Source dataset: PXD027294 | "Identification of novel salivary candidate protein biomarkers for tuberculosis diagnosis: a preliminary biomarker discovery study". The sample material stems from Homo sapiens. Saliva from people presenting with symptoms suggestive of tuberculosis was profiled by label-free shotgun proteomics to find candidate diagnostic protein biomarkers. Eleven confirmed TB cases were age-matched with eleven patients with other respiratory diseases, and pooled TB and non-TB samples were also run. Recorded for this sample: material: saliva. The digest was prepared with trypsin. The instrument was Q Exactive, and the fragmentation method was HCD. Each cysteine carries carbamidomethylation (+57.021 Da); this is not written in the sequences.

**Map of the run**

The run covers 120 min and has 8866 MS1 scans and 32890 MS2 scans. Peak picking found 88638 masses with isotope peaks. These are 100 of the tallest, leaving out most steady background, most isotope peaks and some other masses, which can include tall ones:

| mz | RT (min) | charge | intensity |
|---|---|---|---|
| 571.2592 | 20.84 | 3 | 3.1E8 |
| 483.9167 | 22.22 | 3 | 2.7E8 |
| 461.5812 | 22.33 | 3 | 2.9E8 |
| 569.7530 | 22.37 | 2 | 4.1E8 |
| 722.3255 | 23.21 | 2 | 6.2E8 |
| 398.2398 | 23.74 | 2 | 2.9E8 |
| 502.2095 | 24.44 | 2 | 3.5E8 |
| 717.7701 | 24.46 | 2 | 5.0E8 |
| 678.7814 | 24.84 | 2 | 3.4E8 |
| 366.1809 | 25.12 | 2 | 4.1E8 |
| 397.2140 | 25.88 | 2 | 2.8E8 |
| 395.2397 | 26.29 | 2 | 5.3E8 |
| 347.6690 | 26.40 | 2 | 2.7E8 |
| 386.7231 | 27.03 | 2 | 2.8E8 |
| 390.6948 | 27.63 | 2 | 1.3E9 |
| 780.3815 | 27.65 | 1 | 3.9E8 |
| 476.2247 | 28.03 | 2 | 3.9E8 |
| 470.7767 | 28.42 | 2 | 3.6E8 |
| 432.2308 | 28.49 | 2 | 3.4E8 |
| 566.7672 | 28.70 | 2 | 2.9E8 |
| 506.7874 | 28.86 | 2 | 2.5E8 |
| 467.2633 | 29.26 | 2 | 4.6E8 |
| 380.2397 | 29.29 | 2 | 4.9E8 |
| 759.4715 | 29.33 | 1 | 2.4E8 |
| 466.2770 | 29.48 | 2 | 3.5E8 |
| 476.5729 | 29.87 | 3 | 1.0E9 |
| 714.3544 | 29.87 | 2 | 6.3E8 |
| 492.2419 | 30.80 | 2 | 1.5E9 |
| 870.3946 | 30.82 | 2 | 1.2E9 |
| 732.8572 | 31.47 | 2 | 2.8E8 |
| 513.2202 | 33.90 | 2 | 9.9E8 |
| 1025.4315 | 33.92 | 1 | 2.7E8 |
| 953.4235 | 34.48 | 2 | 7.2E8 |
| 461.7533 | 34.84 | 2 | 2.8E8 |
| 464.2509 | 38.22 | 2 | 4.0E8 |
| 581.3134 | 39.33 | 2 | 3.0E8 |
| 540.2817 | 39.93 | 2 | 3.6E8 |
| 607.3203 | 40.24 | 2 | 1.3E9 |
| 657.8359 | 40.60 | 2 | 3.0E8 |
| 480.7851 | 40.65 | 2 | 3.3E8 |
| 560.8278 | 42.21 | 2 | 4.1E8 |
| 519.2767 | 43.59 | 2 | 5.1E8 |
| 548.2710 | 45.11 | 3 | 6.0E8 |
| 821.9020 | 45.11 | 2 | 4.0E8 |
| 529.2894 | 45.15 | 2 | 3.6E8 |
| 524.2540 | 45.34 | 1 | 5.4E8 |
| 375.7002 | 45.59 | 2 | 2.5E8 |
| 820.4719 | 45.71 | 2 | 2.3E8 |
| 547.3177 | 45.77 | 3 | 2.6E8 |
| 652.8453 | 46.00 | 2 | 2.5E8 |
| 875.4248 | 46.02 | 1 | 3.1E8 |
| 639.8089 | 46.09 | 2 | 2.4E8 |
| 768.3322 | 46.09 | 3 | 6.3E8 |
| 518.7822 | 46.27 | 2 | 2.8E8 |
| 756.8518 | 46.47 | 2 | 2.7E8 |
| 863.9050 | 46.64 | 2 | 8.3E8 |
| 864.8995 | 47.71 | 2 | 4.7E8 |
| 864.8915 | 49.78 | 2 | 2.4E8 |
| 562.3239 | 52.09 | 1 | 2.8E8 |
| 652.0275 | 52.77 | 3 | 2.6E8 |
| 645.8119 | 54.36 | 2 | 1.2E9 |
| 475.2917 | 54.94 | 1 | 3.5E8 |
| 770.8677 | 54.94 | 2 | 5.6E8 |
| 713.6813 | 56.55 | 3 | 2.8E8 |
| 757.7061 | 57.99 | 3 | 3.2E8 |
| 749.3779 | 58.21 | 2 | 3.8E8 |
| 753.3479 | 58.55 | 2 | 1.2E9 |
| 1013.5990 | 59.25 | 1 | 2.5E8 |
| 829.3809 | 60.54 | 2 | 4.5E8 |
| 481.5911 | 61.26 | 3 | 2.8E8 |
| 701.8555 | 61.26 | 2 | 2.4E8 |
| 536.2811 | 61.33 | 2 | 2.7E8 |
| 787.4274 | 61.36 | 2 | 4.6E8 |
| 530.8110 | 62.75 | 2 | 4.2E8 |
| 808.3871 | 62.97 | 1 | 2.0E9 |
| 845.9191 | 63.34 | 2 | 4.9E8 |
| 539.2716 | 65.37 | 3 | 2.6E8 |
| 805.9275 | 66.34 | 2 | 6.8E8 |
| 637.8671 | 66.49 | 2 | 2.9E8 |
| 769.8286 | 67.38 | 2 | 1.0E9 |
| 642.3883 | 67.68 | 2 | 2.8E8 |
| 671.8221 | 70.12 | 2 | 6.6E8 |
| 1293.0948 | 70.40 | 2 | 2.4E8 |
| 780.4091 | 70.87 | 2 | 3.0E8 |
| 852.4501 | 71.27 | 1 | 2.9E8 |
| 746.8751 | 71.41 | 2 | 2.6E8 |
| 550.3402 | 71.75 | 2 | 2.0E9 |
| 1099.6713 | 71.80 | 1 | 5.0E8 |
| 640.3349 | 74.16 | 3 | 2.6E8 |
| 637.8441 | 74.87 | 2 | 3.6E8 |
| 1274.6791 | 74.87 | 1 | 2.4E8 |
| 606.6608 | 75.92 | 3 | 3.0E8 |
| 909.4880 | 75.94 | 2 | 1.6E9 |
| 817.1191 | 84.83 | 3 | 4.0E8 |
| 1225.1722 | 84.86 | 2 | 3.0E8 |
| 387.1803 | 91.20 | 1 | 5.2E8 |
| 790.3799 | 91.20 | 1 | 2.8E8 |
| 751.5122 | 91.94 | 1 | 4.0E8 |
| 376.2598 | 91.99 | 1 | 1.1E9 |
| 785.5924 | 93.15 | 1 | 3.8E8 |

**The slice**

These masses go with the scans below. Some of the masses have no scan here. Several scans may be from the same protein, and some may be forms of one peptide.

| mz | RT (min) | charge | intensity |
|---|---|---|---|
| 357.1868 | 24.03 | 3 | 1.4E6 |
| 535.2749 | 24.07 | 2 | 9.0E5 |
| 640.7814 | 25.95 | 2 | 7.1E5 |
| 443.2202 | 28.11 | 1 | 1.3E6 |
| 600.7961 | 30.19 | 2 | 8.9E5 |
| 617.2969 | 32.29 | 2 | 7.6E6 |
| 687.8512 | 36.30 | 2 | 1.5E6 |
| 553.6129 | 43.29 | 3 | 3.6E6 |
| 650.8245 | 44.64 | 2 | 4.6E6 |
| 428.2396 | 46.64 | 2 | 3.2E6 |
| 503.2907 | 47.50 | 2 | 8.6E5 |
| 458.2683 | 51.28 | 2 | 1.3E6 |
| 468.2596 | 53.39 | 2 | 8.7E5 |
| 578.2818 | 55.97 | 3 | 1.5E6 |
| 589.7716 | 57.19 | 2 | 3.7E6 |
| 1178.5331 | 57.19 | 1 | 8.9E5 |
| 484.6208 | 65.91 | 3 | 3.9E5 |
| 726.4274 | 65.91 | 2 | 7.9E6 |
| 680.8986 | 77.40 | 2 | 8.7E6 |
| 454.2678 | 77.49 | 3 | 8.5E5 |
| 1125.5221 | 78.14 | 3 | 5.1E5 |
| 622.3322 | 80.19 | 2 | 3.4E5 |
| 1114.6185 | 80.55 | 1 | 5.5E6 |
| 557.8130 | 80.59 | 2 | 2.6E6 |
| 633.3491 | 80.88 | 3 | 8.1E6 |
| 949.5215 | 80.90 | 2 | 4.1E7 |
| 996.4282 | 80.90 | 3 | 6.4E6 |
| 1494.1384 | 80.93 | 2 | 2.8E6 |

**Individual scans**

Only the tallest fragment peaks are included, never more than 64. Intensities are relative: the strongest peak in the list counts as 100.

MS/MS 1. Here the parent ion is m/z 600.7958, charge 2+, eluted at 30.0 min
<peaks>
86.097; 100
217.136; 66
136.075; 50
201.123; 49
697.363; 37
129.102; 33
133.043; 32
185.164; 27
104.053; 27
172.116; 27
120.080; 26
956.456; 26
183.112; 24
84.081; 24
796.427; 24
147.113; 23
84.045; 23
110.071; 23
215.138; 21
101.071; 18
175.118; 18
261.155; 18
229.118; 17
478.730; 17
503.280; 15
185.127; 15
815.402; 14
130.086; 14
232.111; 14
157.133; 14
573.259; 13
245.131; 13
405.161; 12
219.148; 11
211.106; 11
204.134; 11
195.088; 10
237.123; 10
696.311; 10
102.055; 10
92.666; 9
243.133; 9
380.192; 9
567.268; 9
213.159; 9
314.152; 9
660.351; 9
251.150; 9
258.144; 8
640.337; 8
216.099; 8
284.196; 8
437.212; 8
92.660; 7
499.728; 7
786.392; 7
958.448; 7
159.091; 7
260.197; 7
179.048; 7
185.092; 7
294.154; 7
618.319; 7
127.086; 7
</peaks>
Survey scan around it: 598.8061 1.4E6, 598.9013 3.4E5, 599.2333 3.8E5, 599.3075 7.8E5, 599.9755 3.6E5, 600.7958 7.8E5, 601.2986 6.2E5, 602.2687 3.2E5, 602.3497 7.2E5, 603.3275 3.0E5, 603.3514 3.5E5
Potential peptides:
1. MLCVGHLEGGK | near certain
From: Kallikrein-1 (KLK1, P06870)
Peak annotations:
- 147.113: y1
- 204.134: y2
- 261.155: y3
- 503.280: y5
- 640.337: y6
- 697.363: y7
- 796.427: y8
- 956.456: y9
- 478.730: y9^2+
- 245.131: b2
- 405.161: b3
- 129.102: y1-18
- 130.086: y1-17
- 217.136: a2
- 294.154: int(VGH)
- 380.192: int(HLE)
- 437.212: int(GHLE)
- 84.045: E-18 immonium
- 84.081: K-17 immonium
- 86.097: L/I immonium
- 102.055: E immonium
- 104.053: M immonium
- 110.071: H immonium
- 133.043: C(cam) immonium

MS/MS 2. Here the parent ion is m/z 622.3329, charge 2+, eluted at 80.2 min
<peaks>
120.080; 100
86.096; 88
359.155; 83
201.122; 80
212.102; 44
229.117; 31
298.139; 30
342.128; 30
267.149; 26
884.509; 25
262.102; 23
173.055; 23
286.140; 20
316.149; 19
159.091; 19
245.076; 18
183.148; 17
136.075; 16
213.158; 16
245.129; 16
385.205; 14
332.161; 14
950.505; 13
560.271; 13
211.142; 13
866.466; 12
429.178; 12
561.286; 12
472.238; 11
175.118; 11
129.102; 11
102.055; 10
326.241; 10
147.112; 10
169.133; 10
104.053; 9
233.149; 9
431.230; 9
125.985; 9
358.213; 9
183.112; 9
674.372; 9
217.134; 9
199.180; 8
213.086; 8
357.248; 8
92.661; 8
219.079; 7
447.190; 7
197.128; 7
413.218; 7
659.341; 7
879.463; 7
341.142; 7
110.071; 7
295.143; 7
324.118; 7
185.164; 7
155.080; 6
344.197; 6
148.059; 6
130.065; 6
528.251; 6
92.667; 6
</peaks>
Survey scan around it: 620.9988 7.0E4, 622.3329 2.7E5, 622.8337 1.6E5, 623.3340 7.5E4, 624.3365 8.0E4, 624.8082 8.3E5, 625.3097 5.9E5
Potential peptides:
1. DLSMIVLLPNE | near certain
From: Serpin B3 (SERPINB3, P29508) (or a close relative)
Peak annotations:
- 148.059: y1
- 262.102: y2
- 359.155: y3
- 472.238: y4
- 229.117: b2
- 316.149: b3
- 447.190: b4
- 560.271: b5
- 659.341: b6
- 245.076: y2-17
- 341.142: y3-18
- 342.128: y3-17
- 298.139: b3-18
- 429.178: b4-18
- 201.122: a2
- 183.148: int(LP-28)
- 185.164: int(IV-28)
- 211.142: int(LP)
- 212.102: int(PN)
- 213.158: int(IV)
- 217.134: int(MI-28)
- 219.079: int(SM)
- 245.129: int(MI)
- 326.241: int(IVL)
- 332.161: int(LSM)
- 344.197: int(MIV)
- 431.230: int(SMIV)
- 86.096: L/I immonium
- 102.055: E immonium
- 104.053: M immonium

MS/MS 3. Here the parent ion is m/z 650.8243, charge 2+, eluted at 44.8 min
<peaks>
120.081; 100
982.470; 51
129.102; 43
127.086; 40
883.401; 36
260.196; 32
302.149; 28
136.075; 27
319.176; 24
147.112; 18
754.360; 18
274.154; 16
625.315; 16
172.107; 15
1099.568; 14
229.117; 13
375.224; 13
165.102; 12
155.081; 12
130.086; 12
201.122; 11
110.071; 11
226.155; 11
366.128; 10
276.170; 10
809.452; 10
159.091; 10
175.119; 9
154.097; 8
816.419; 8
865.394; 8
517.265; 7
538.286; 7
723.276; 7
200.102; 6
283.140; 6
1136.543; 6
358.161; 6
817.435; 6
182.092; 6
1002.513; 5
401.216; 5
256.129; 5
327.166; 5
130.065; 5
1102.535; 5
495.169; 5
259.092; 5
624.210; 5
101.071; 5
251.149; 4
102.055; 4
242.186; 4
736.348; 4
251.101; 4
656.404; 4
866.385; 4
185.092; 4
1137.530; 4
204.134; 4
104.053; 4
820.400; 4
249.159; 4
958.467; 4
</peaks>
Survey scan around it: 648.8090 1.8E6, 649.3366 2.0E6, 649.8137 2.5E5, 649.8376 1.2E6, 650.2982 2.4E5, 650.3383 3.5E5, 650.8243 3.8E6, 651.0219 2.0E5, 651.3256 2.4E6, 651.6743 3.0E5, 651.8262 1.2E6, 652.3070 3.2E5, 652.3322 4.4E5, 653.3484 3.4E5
Potential peptides:
1. FK[Carbamyl]VEESYDLK | very likely
From: Serpin B3 (SERPINB3, P29508)
Peak annotations:
- 147.112: y1
- 260.196: y2
- 375.224: y3
- 538.286: y4
- 625.315: y5
- 754.360: y6
- 883.401: y7
- 982.470: y8
- 319.176: b2
- 129.102: y1-18
- 130.086: y1-17
- 242.186: y2-18
- 736.348: y6-18
- 865.394: y7-18
- 302.149: b2-17
- 401.216: b3-17
- 201.122: int(VE-28)
- 229.117: int(VE)
- 251.101: int(SY)
- 259.092: int(EE)
- 358.161: int(VEE)
- 366.128: int(SYD)
- 495.169: int(ESYD)
- 102.055: E immonium
- 120.081: F immonium
- 136.075: Y immonium

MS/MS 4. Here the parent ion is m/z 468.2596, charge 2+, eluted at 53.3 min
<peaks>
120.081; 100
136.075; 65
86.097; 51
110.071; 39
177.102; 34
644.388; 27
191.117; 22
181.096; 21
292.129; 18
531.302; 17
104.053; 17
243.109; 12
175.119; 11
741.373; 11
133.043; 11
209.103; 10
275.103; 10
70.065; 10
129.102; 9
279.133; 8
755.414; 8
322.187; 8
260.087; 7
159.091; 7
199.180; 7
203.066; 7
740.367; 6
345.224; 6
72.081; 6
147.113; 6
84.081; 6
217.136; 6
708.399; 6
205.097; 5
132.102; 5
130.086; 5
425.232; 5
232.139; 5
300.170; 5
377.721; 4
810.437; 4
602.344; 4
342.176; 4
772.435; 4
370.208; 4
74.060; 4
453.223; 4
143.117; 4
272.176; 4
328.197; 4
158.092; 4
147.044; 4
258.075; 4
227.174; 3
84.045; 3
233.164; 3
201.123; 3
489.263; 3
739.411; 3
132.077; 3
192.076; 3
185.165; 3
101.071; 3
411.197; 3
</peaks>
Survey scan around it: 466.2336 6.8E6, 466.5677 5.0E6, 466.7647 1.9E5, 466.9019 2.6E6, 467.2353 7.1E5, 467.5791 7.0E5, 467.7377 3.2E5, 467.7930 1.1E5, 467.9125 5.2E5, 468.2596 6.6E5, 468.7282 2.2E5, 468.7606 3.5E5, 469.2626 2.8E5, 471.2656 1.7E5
Potential peptides:
1. YQLWLGR | near certain
From: Kallikrein-1 (KLK1, P06870)
Peak annotations:
- 175.119: y1
- 232.139: y2
- 345.224: y3
- 531.302: y4
- 644.388: y5
- 772.435: y6
- 292.129: b2
- 158.092: y1-17
- 328.197: y3-17
- 755.414: y6-17
- 275.103: b2-17
- 84.045: Q-17 immonium
- 86.097: L/I immonium
- 101.071: Q immonium
- 136.075: Y immonium
- 159.091: W immonium

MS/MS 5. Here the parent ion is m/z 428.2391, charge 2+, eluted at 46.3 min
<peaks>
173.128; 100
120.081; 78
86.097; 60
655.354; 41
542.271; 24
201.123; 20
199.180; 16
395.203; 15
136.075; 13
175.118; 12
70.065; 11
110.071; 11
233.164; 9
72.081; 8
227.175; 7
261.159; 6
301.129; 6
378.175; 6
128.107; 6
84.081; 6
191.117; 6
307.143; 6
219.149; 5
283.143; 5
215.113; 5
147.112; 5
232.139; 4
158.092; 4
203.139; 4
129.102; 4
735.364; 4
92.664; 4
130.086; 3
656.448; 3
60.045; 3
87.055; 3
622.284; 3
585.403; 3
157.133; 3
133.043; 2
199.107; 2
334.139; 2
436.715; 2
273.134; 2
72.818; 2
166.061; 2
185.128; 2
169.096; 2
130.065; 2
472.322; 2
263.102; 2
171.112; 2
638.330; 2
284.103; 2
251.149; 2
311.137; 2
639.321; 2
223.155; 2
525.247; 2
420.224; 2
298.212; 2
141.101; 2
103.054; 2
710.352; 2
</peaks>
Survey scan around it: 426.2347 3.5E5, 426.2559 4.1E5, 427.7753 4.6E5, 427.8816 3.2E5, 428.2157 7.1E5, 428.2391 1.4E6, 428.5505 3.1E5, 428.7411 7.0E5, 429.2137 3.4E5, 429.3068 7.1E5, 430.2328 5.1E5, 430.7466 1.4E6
Potential peptides:
1. SILFYGR | near certain
From: Serpin B3 (SERPINB3, P29508) (or a close relative)
Peak annotations:
- 175.118: y1
- 232.139: y2
- 395.203: y3
- 542.271: y4
- 655.354: y5
- 201.123: b2
- 158.092: y1-17
- 215.113: y2-17
- 378.175: y3-17
- 525.247: y4-17
- 638.330: y5-17
- 60.045: a1
- 173.128: a2
- 199.180: int(IL-28)
- 227.175: int(IL)
- 233.164: int(LF-28)
- 261.159: int(LF)
- 283.143: int(FY-28)
- 311.137: int(FY)
- 86.097: L/I immonium
- 120.081: F immonium
- 136.075: Y immonium

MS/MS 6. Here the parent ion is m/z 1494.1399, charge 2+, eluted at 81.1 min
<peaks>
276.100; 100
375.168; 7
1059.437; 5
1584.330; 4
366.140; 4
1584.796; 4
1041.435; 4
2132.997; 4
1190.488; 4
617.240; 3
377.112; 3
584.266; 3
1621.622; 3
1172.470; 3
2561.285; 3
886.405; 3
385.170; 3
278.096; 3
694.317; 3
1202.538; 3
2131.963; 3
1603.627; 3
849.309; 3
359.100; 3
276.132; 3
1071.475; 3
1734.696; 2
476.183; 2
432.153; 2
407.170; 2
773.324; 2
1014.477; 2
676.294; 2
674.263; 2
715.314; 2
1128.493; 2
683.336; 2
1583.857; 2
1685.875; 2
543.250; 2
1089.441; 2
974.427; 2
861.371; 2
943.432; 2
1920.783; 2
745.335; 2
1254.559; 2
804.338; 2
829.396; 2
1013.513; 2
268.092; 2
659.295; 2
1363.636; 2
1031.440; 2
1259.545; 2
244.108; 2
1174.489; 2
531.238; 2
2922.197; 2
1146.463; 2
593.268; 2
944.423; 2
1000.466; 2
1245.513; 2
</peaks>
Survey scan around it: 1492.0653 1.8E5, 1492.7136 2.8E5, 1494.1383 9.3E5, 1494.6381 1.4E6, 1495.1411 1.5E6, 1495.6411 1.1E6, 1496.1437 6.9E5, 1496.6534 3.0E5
Potential peptides:
1. DTCVGDSGGPLMCDGVLQGVTSWGYVPC | very likely
From: Kallikrein-1 (KLK1, P06870)
Peak annotations:
- 276.100: y2
- 375.168: y3
- 377.112: b3
- 476.183: b4
- 849.309: b9
- 1059.437: b11
- 1190.488: b12
- 1621.622: b16
- 1734.696: b17
- 359.100: b3-18
- 1041.435: b11-18
- 1172.470: b12-18
- 1603.627: b16-18
- 1031.440: a11
- 244.108: int(WG)
- 407.170: int(WGY)
- 432.153: int(CVGD)
- 617.240: int(PLMCD)
- 674.263: int(PLMCDG)

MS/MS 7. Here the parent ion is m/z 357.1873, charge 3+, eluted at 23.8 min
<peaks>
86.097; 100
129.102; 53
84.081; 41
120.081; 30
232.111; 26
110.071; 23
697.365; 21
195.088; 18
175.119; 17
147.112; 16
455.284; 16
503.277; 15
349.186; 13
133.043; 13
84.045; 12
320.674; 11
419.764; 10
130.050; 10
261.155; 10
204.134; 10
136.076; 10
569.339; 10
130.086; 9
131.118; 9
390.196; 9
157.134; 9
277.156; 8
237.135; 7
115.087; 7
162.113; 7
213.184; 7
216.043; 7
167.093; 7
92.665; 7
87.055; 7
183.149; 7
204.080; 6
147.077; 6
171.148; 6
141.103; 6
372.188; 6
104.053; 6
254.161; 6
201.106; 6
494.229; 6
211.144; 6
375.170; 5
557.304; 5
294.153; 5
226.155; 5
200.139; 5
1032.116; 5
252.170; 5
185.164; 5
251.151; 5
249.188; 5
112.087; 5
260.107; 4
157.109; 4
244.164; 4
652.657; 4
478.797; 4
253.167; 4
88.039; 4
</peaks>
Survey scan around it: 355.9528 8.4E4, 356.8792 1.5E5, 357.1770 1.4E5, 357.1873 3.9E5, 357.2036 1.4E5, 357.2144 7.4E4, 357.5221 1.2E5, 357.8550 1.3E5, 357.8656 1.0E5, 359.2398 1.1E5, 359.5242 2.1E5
Relative to scan 1, the neutral mass is about 131.04 Da lighter. Recurring here: that scan's y1, y2, y3, y5 and y7.
Potential peptides:
1. LCVGHLEGGK | near certain
From: Kallikrein-1 (KLK1, P06870)
Peak annotations:
- 147.112: y1
- 204.134: y2
- 261.155: y3
- 390.196: y4
- 503.277: y5
- 320.674: y6^2+
- 697.365: y7
- 349.186: y7^2+
- 129.102: y1-18
- 130.086: y1-17
- 372.188: y4-18
- 294.153: int(VGH)
- 84.045: E-18 immonium
- 84.081: K-17 immonium
- 86.097: L/I immonium
- 110.071: H immonium
- 133.043: C(cam) immonium

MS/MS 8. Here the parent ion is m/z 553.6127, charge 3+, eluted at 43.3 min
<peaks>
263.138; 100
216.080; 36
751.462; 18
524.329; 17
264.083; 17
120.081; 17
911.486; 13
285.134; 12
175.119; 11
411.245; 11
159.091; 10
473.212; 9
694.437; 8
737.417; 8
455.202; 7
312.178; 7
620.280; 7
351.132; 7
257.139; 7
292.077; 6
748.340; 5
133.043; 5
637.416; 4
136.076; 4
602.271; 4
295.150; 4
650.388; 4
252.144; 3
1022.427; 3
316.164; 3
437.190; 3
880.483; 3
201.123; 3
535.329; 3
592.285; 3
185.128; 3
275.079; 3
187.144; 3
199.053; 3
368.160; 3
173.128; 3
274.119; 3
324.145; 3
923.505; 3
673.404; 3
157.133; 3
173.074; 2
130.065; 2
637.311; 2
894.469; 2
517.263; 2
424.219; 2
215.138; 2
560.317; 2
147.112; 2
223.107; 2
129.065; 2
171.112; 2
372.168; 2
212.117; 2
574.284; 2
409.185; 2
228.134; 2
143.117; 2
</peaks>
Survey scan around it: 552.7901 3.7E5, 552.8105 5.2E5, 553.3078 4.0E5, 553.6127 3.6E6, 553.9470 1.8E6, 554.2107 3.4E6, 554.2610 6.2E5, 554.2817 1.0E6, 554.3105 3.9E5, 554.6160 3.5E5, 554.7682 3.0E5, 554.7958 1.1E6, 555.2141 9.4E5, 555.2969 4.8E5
Potential peptides:
1. HFSTFQCGGILVHR | near certain
From: Kallikrein-1 (KLK1, P06870)
Peak annotations:
- 175.119: y1
- 312.178: y2
- 411.245: y3
- 524.329: y4
- 637.416: y5
- 694.437: y6
- 751.462: y7
- 911.486: y8
- 285.134: b2
- 372.168: b3
- 473.212: b4
- 620.280: b5
- 748.340: b6
- 1022.427: b9
- 295.150: y2-17
- 894.469: y8-17
- 455.202: b4-18
- 602.271: b5-18
- 257.139: a2
- 592.285: a5
- 228.134: int(GGI)
- 275.079: int(CGG)
- 120.081: F immonium
- 133.043: C(cam) immonium

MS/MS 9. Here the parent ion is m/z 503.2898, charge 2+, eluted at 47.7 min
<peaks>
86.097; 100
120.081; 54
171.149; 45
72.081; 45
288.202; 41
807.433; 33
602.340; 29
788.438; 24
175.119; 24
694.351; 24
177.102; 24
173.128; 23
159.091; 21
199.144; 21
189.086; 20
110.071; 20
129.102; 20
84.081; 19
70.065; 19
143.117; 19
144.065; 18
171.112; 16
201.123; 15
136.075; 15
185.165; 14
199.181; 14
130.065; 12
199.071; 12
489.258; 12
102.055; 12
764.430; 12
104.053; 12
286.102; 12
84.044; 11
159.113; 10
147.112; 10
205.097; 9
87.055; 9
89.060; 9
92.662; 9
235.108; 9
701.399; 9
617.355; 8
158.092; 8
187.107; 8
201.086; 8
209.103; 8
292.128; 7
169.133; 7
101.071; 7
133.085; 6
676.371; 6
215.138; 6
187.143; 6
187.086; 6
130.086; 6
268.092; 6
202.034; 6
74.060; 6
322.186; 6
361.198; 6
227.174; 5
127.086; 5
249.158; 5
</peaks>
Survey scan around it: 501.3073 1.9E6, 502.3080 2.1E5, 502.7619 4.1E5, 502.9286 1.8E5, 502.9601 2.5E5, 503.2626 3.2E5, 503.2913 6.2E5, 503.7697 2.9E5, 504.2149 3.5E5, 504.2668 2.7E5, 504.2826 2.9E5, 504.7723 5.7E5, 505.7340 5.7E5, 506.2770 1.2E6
Potential peptides:
1. VVLGAYDLR | very likely
From: Azurocidin (AZU1, P20160)
Peak annotations:
- 175.119: y1
- 288.202: y2
- 694.351: y6
- 807.433: y7
- 199.144: b2
- 158.092: y1-17
- 171.149: a2
- 292.128: int(GAY)
- 72.081: V immonium
- 86.097: L/I immonium
- 136.075: Y immonium

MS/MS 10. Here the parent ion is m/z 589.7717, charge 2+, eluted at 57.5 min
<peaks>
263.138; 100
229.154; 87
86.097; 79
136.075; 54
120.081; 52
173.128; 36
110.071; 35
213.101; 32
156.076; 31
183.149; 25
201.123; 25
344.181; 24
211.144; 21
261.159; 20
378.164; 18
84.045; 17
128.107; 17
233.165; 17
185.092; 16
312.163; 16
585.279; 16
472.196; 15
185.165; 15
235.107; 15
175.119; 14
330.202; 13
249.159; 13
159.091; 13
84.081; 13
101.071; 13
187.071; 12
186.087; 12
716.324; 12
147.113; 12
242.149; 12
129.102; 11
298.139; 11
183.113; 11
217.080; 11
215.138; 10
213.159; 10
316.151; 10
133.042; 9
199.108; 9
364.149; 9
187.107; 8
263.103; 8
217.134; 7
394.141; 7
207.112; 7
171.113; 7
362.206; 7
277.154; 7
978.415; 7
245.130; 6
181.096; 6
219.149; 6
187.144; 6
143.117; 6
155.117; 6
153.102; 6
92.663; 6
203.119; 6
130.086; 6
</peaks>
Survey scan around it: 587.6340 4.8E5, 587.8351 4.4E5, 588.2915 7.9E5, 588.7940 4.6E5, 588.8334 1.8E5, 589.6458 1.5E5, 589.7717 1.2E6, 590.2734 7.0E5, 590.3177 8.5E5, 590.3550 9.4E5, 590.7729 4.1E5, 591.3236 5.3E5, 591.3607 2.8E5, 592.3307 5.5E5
Potential peptides:
1. VTDFMLCVGH | near certain
From: Kallikrein-1 (KLK1, P06870)
Peak annotations:
- 156.076: y1
- 213.101: y2
- 312.163: y3
- 472.196: y4
- 585.279: y5
- 716.324: y6
- 978.415: y8
- 201.123: b2
- 316.151: b3
- 183.113: b2-18
- 298.139: b3-18
- 173.128: a2
- 364.149: int(TDF)
- 394.141: int(DFM)
- 86.097: L/I immonium
- 110.071: H immonium
- 120.081: F immonium
- 133.042: C(cam) immonium

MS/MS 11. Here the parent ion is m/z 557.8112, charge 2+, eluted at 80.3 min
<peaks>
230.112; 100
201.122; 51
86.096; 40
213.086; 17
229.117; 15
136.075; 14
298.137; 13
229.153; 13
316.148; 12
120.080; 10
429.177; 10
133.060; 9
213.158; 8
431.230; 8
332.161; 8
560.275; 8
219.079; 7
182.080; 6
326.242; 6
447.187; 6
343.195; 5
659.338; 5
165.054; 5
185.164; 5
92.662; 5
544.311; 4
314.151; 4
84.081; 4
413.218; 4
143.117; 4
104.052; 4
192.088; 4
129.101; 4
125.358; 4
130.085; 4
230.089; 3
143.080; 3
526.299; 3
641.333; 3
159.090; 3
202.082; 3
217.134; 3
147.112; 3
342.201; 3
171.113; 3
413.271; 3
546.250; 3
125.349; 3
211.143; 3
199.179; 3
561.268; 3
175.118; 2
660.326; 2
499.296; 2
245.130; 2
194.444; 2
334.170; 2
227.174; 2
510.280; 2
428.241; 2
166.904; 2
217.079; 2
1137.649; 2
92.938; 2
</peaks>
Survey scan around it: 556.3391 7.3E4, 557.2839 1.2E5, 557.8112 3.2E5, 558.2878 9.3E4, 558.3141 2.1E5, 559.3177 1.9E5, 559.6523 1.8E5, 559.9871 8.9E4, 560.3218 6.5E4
Relative to scan 2, this peptide measures about 129.04 Da lighter. The peaks in common include that scan's b2, b3, b4, b5 and b6. Shifted by that mass: scan 2's y2 to 133.060 (y1 here), y3 to 230.112 (y2 here), y4 to 343.195 (y3 here).
Potential peptides:
1. DLSMIVLLPN | near certain
From: Serpin B3 (SERPINB3, P29508) (or a close relative)
Peak annotations:
- 133.060: y1
- 230.112: y2
- 343.195: y3
- 229.117: b2
- 316.148: b3
- 447.187: b4
- 560.275: b5
- 659.338: b6
- 213.086: y2-17
- 298.137: b3-18
- 429.177: b4-18
- 641.333: b6-18
- 201.122: a2
- 185.164: int(IV-28)
- 199.179: int(LL-28)
- 211.143: int(LP)
- 213.158: int(IV)
- 217.134: int(MI-28)
- 219.079: int(SM)
- 227.174: int(LL)
- 245.130: int(MI)
- 314.151: int(LSM-18)
- 326.242: int(IVL)
- 332.161: int(LSM)
- 431.230: int(SMIV)
- 86.096: L/I immonium
- 104.052: M immonium

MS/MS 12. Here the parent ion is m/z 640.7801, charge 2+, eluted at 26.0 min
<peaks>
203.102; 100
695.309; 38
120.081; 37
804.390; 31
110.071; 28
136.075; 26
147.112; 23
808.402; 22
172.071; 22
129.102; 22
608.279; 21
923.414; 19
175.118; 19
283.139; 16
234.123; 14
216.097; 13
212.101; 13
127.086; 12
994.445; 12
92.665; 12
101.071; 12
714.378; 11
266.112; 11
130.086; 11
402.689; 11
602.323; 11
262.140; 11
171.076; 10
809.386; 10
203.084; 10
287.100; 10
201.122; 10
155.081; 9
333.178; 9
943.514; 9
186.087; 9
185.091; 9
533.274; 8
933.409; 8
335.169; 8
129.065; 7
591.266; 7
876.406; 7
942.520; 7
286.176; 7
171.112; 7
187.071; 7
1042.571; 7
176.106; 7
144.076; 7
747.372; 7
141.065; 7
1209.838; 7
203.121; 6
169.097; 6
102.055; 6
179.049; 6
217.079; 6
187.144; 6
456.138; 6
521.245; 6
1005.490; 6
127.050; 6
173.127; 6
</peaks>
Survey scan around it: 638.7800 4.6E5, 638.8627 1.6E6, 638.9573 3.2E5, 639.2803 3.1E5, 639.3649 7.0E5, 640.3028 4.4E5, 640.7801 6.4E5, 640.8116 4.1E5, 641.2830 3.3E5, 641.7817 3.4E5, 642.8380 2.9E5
Potential peptides:
1. NGDADLSGMTGSR | near certain
From: Serpin B3 (SERPINB3, P29508)
Peak annotations:
- 175.118: y1
- 608.279: y6
- 695.309: y7
- 808.402: y8
- 923.414: y9
- 994.445: y10
- 172.071: b2
- 287.100: b3
- 591.266: y6-17
- 456.138: b5-17
- 144.076: a2

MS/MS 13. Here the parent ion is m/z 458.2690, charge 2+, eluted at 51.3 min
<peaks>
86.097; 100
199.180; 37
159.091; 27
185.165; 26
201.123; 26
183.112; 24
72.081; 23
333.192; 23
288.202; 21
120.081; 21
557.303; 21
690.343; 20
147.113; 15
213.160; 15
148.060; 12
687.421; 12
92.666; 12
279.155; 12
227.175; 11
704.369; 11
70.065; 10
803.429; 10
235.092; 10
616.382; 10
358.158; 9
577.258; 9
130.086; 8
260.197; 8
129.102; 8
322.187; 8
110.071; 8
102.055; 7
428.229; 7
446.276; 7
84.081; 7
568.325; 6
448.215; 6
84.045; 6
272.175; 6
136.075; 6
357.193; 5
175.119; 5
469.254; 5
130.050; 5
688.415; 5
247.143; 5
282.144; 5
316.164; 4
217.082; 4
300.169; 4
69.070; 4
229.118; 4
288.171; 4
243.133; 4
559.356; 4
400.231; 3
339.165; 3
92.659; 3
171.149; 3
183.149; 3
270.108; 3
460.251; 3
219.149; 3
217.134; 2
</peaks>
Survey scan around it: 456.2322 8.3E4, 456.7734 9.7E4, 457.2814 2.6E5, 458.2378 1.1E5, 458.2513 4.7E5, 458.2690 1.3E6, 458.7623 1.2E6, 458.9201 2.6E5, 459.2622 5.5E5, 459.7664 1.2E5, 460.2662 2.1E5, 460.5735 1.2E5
Potential peptides:
1. EVAGLWIK | near certain
From: Ganglioside GM2 activator (GM2A, P17900)
Peak annotations:
- 147.113: y1
- 260.197: y2
- 446.276: y3
- 559.356: y4
- 616.382: y5
- 687.421: y6
- 229.118: b2
- 129.102: y1-18
- 130.086: y1-17
- 282.144: b3-18
- 339.165: b4-18
- 102.055: a1
- 201.123: a2
- 357.193: int(GLW)
- 428.229: int(AGLW)
- 72.081: V immonium
- 84.045: E-18 immonium
- 84.081: K-17 immonium
- 86.097: L/I immonium
- 159.091: W immonium

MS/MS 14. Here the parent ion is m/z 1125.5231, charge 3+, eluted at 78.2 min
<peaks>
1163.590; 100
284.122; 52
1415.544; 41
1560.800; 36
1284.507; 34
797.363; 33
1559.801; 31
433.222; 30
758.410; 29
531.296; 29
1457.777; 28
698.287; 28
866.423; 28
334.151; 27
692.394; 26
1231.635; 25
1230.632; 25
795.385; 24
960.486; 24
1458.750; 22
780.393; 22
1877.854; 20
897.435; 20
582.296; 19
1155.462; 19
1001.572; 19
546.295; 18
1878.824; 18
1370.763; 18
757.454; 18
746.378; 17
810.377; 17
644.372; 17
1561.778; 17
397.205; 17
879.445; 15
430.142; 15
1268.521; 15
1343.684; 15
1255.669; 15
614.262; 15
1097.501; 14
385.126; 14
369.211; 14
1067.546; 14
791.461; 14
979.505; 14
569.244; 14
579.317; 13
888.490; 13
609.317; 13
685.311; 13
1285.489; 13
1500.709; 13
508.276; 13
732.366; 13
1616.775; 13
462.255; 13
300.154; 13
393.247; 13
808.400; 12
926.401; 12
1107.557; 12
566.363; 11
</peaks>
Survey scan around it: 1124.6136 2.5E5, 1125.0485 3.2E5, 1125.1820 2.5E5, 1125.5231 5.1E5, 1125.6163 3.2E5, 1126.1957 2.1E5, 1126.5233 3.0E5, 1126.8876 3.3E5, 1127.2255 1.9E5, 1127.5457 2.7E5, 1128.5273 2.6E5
Potential peptides:
1. QTFSISSM[Oxidation]SEN[Deamidated]GYDPQQNLNDLMLLQLDR | toss-up
2. QTFSISSM[Oxidation]SENGYDPQQNLN[Deamidated]DLMLLQLDR | long shot
3. QTFSISSM[Oxidation]SENGYDPQQN[Deamidated]LNDLMLLQLDR | long shot
From: Azurocidin (AZU1, P20160), if the peptide is right
Peak annotations, taking the likeliest candidate:
- 531.296: y4
- 644.372: y5
- 757.454: y6
- 888.490: y7
- 1001.572: y8
- 1230.632: y10
- 1457.777: y12
- 1268.521: b12-18
- 1231.635: y10 isotope

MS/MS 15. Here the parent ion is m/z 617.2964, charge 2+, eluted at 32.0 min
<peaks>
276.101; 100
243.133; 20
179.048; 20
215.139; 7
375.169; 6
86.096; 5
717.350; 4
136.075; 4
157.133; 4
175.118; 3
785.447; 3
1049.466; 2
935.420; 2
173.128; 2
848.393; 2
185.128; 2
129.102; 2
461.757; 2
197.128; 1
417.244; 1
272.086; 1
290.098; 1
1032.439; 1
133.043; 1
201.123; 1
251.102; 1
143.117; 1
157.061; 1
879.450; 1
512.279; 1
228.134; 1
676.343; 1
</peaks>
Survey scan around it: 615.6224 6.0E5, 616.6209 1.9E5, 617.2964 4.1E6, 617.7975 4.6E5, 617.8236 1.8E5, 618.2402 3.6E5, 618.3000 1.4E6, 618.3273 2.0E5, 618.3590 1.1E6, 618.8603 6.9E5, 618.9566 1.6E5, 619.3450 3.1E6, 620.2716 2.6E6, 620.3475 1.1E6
Potential peptides:
1. ALNSMGQDLER | very likely
From: Desmoglein-1 (DSG1, Q02413), a common contaminant
Peak annotations:
- 175.118: y1
- 417.244: y3
- 717.350: y6
- 848.393: y7
- 935.420: y8
- 1049.466: y9
- 185.128: b2
- 1032.439: y9-17
- 157.133: a2
- 86.096: L/I immonium

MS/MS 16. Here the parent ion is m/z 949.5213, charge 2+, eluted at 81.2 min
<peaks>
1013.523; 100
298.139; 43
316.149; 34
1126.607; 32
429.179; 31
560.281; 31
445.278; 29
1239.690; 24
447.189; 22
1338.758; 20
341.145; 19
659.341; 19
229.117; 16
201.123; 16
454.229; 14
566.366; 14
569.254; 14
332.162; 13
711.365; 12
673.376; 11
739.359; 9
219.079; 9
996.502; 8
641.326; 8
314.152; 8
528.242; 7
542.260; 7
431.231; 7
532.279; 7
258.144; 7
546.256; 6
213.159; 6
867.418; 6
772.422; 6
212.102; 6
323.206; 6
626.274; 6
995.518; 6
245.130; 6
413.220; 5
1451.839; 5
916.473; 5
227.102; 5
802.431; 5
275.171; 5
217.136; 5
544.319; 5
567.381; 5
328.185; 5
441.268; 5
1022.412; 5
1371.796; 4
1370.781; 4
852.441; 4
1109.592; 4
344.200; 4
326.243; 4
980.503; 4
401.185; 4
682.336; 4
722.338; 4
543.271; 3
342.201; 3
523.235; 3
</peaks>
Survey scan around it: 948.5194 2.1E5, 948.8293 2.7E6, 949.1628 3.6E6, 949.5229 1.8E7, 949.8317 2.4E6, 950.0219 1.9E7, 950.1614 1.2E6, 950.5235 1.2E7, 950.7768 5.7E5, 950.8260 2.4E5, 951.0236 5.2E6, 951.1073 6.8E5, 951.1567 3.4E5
Relative to scan 2, the neutral mass is about 654.38 Da heavier. Recurring here: scan 2's b2, b3, b4 and b6. Moved by the same mass: that scan's y1 to 802.431 (y7 here), y2 to 916.473 (y8 here), y3 to 1013.523 (y9 here), y4 to 1126.607 (y10 here).
Potential peptides:
1. DLSMIVLLPNEIDGLQK | near certain
From: Serpin B3 (SERPINB3, P29508) (or a close relative)
Peak annotations:
- 275.171: y2
- 445.278: y4
- 802.431: y7
- 916.473: y8
- 1013.523: y9
- 1126.607: y10
- 1239.690: y11
- 1451.839: y13
- 229.117: b2
- 316.149: b3
- 447.189: b4
- 659.341: b6
- 772.422: b7
- 258.144: y2-17
- 543.271: y5-17
- 995.518: y9-18
- 996.502: y9-17
- 298.139: b3-18
- 429.179: b4-18
- 542.260: b5-18
- 641.326: b6-18
- 201.123: a2
- 212.102: int(PN)
- 213.159: int(IV)
- 217.136: int(MI-28)
- 219.079: int(SM)
- 245.130: int(MI)
- 314.152: int(LSM-18)
- 326.243: int(IVL)
- 332.162: int(LSM)
- 341.145: int(PNE)
- 344.200: int(MIV)
- 431.231: int(SMIV)
- 454.229: int(LPNE)
- 569.254: int(PNEID)
- 626.274: int(PNEIDG)

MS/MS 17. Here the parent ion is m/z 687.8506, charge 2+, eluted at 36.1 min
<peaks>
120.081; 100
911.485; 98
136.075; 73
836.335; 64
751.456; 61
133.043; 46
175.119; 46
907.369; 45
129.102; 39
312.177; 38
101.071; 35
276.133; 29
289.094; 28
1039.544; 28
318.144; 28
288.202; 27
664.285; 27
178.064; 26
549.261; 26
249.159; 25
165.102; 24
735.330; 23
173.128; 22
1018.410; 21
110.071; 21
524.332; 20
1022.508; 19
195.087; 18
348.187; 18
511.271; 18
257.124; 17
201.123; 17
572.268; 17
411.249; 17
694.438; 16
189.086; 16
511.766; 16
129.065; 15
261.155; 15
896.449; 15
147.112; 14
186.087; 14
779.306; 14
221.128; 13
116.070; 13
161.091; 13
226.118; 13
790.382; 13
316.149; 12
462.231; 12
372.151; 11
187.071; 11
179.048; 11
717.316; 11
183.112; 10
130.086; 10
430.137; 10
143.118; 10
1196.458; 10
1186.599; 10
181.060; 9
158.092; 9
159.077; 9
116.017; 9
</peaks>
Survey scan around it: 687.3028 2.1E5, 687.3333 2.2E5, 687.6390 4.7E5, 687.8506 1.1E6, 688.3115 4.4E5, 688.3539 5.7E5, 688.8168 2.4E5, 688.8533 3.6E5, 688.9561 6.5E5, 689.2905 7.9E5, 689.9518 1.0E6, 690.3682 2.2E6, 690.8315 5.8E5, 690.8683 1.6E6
Against scan 8, this peptide measures about 284.13 Da lighter. Shared peaks include scan 8's y1, y2, y3, y4, y6, y7 and y8. Shifted by that mass: that scan's b4 to 189.086 (b2 here).
Potential peptides:
1. STFQCGGILVHR | near certain
From: Kallikrein-1 (KLK1, P06870)
Peak annotations:
- 175.119: y1
- 312.177: y2
- 411.249: y3
- 524.332: y4
- 694.438: y6
- 751.456: y7
- 911.485: y8
- 1039.544: y9
- 1186.599: y10
- 189.086: b2
- 158.092: y1-17
- 1022.508: y9-17
- 511.766: y9-17^2+
- 318.144: b3-18
- 161.091: a2
- 101.071: Q immonium
- 110.071: H immonium
- 120.081: F immonium
- 133.043: C(cam) immonium

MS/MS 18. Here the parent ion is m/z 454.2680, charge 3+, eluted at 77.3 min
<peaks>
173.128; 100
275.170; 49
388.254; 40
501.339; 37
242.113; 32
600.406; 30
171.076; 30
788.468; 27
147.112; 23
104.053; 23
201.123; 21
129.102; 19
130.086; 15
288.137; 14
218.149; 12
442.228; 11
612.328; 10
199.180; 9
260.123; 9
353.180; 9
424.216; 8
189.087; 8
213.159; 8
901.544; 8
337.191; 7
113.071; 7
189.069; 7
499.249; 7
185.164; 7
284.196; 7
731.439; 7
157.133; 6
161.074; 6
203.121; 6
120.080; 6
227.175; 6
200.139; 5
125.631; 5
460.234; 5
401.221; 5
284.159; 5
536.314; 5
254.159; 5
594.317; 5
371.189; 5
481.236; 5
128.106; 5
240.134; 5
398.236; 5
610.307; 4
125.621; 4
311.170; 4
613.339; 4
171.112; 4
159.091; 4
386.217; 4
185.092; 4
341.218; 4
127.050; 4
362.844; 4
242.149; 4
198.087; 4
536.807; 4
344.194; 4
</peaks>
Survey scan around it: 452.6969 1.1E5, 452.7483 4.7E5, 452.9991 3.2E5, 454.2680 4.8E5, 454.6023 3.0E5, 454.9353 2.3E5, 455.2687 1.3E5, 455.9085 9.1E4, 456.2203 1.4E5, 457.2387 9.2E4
Potential peptides:
1. SITSALGMVLLGAK | near certain
From: Serpin B3 (SERPINB3, P29508) (or a close relative)
Peak annotations:
- 147.112: y1
- 218.149: y2
- 275.170: y3
- 388.254: y4
- 501.339: y5
- 600.406: y6
- 731.439: y7
- 788.468: y8
- 901.544: y9
- 201.123: b2
- 460.234: b5
- 129.102: y1-18
- 130.086: y1-17
- 200.139: y2-18
- 284.159: b3-18
- 371.189: b4-18
- 442.228: b5-18
- 612.328: b7-18
- 173.128: a2
- 161.074: int(GM-28)
- 171.076: int(TS-18)
- 171.112: int(LG)
- 185.164: int(VL-28)
- 189.069: int(GM)
- 189.087: int(TS)
- 199.180: int(LL-28)
- 213.159: int(VL)
- 227.175: int(LL)
- 242.113: int(TSA-18)
- 242.149: int(ALG)
- 260.123: int(TSA)
- 284.196: int(LLG)
- 288.137: int(GMV)
- 401.221: int(LGMV)
- 104.053: M immonium

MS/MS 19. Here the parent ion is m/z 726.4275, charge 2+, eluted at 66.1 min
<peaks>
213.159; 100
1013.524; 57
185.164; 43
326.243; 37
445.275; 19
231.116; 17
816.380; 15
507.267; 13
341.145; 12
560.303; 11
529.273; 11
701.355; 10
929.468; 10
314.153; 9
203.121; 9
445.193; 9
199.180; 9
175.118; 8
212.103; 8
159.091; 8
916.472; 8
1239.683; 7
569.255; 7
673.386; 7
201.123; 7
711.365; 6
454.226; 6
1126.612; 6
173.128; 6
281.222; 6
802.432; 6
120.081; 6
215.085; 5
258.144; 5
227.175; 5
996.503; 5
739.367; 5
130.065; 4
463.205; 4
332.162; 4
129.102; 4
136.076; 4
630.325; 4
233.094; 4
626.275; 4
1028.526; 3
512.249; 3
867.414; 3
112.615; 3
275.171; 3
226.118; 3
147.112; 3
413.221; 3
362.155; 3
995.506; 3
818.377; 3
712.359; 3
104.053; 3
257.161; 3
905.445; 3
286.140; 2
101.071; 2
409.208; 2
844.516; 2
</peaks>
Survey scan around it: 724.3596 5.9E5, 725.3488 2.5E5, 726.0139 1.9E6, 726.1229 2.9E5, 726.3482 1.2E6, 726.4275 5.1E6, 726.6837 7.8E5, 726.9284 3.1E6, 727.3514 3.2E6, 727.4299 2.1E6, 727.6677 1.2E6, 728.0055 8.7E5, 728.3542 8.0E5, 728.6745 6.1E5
Against scan 16, the neutral mass is about 446.19 Da lighter. The peaks in common include scan 16's y2, y4, y7, y8, y9, y10 and y11. Moved by the same mass: scan 16's b6 to 213.159 (b2 here), b7 to 326.243 (b3 here).
Potential peptides:
1. IVLLPNEIDGLQK | near certain
From: Serpin B3 (SERPINB3, P29508) (or a close relative)
Peak annotations:
- 147.112: y1
- 275.171: y2
- 445.275: y4
- 560.303: y5
- 673.386: y6
- 802.432: y7
- 916.472: y8
- 1013.524: y9
- 507.267: y9^2+
- 1126.612: y10
- 1239.683: y11
- 213.159: b2
- 326.243: b3
- 129.102: y1-18
- 257.161: y2-18
- 258.144: y2-17
- 995.506: y9-18
- 996.503: y9-17
- 185.164: a2
- 199.180: int(LL-28)
- 212.103: int(PN)
- 227.175: int(LL)
- 286.140: int(IDG)
- 341.145: int(PNE)
- 454.226: int(LPNE)
- 569.255: int(PNEID)
- 626.275: int(PNEIDG)
- 101.071: Q immonium

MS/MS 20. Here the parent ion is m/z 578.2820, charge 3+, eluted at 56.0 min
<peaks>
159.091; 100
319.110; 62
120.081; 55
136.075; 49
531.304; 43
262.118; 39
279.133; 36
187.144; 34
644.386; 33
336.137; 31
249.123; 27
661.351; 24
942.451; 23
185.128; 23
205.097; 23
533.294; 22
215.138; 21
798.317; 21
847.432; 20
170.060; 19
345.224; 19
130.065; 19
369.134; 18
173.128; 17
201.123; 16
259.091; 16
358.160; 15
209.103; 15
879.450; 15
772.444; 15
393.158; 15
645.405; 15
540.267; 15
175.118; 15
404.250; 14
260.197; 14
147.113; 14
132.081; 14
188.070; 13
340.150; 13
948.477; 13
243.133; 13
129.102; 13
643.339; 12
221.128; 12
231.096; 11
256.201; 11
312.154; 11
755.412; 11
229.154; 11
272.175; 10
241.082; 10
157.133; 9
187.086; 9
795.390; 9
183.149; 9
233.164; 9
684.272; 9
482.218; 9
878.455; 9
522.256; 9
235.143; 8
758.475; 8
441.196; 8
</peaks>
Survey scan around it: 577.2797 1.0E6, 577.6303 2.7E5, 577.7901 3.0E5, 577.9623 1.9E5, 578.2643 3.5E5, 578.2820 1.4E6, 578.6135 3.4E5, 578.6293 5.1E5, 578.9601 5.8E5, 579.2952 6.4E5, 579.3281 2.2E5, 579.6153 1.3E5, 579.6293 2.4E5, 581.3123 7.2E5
Relative to scan 4, the neutral mass is about 797.32 Da heavier. Shared peaks include scan 4's y1, y3, y4, y5 and y6.
Potential peptides:
1. AHCISDNYQLWLGR | near certain
From: Kallikrein-1 (KLK1, P06870)
Peak annotations:
- 175.118: y1
- 345.224: y3
- 531.304: y4
- 644.386: y5
- 772.444: y6
- 209.103: b2
- 369.134: b3
- 482.218: b4
- 684.272: b6
- 798.317: b7
- 755.412: y6-17
- 136.075: Y immonium
- 159.091: W immonium

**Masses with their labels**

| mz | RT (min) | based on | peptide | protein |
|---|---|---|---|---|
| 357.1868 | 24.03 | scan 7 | LCVGHLEGGK | KLK1 |
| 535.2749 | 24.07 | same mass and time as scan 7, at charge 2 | LCVGHLEGGK | KLK1 |
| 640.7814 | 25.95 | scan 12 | NGDADLSGMTGSR | SERPINB3 |
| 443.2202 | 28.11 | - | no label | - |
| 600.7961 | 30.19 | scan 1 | MLCVGHLEGGK | KLK1 |
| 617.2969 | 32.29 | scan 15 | ALNSMGQDLER | DSG1, a contaminant |
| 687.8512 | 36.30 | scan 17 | STFQCGGILVHR | KLK1 |
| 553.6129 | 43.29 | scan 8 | HFSTFQCGGILVHR | KLK1 |
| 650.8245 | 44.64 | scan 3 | FK[Carbamyl]VEESYDLK | SERPINB3 |
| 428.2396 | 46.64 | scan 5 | SILFYGR | SERPINB3 (or a close relative) |
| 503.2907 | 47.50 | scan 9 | VVLGAYDLR | AZU1 |
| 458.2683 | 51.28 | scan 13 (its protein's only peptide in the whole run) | EVAGLWIK | GM2A (rests on one peptide) |
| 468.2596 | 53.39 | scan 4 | YQLWLGR | KLK1 |
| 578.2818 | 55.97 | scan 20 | AHCISDNYQLWLGR | KLK1 |
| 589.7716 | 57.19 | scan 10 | VTDFMLCVGH | KLK1 |
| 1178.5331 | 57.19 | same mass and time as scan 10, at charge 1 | VTDFMLCVGH | KLK1 |
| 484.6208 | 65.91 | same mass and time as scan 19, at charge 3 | IVLLPNEIDGLQK | SERPINB3 (or a close relative) |
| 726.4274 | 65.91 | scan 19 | IVLLPNEIDGLQK | SERPINB3 (or a close relative) |
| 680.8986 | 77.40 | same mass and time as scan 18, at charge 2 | SITSALGMVLLGAK | SERPINB3 (or a close relative) |
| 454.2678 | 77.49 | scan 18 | SITSALGMVLLGAK | SERPINB3 (or a close relative) |
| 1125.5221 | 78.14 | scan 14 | QTFSISSM[Oxidation]SEN[Deamidated]GYDPQQNLNDLMLLQLDR (only a guess) | AZU1, if the peptide is right |
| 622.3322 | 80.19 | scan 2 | DLSMIVLLPNE | SERPINB3 (or a close relative) |
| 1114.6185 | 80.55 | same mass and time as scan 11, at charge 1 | DLSMIVLLPN | SERPINB3 (or a close relative) |
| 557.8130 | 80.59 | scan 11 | DLSMIVLLPN | SERPINB3 (or a close relative) |
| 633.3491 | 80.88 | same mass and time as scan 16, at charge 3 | DLSMIVLLPNEIDGLQK | SERPINB3 (or a close relative) |
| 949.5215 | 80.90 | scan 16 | DLSMIVLLPNEIDGLQK | SERPINB3 (or a close relative) |
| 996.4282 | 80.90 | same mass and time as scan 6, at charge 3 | DTCVGDSGGPLMCDGVLQGVTSWGYVPC | KLK1 |
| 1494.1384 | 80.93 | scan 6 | DTCVGDSGGPLMCDGVLQGVTSWGYVPC | KLK1 |

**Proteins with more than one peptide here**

- Scans 1, 4, 6, 7, 8, 10, 17 and 20: 8 peptides of Kallikrein-1 (KLK1, P06870). These scans cover residues 44-57, 64-77 and 193-235 of its 262 residues.
- Scans 2, 3, 5, 11, 12, 16, 18 and 19: 8 peptides of Serpin B3 (SERPINB3, P29508). These scans cover residues 33-46, 240-256, 287-296, 309-321 and 380-386 of its 390 residues. 6 of the peptides could also come from a close relative.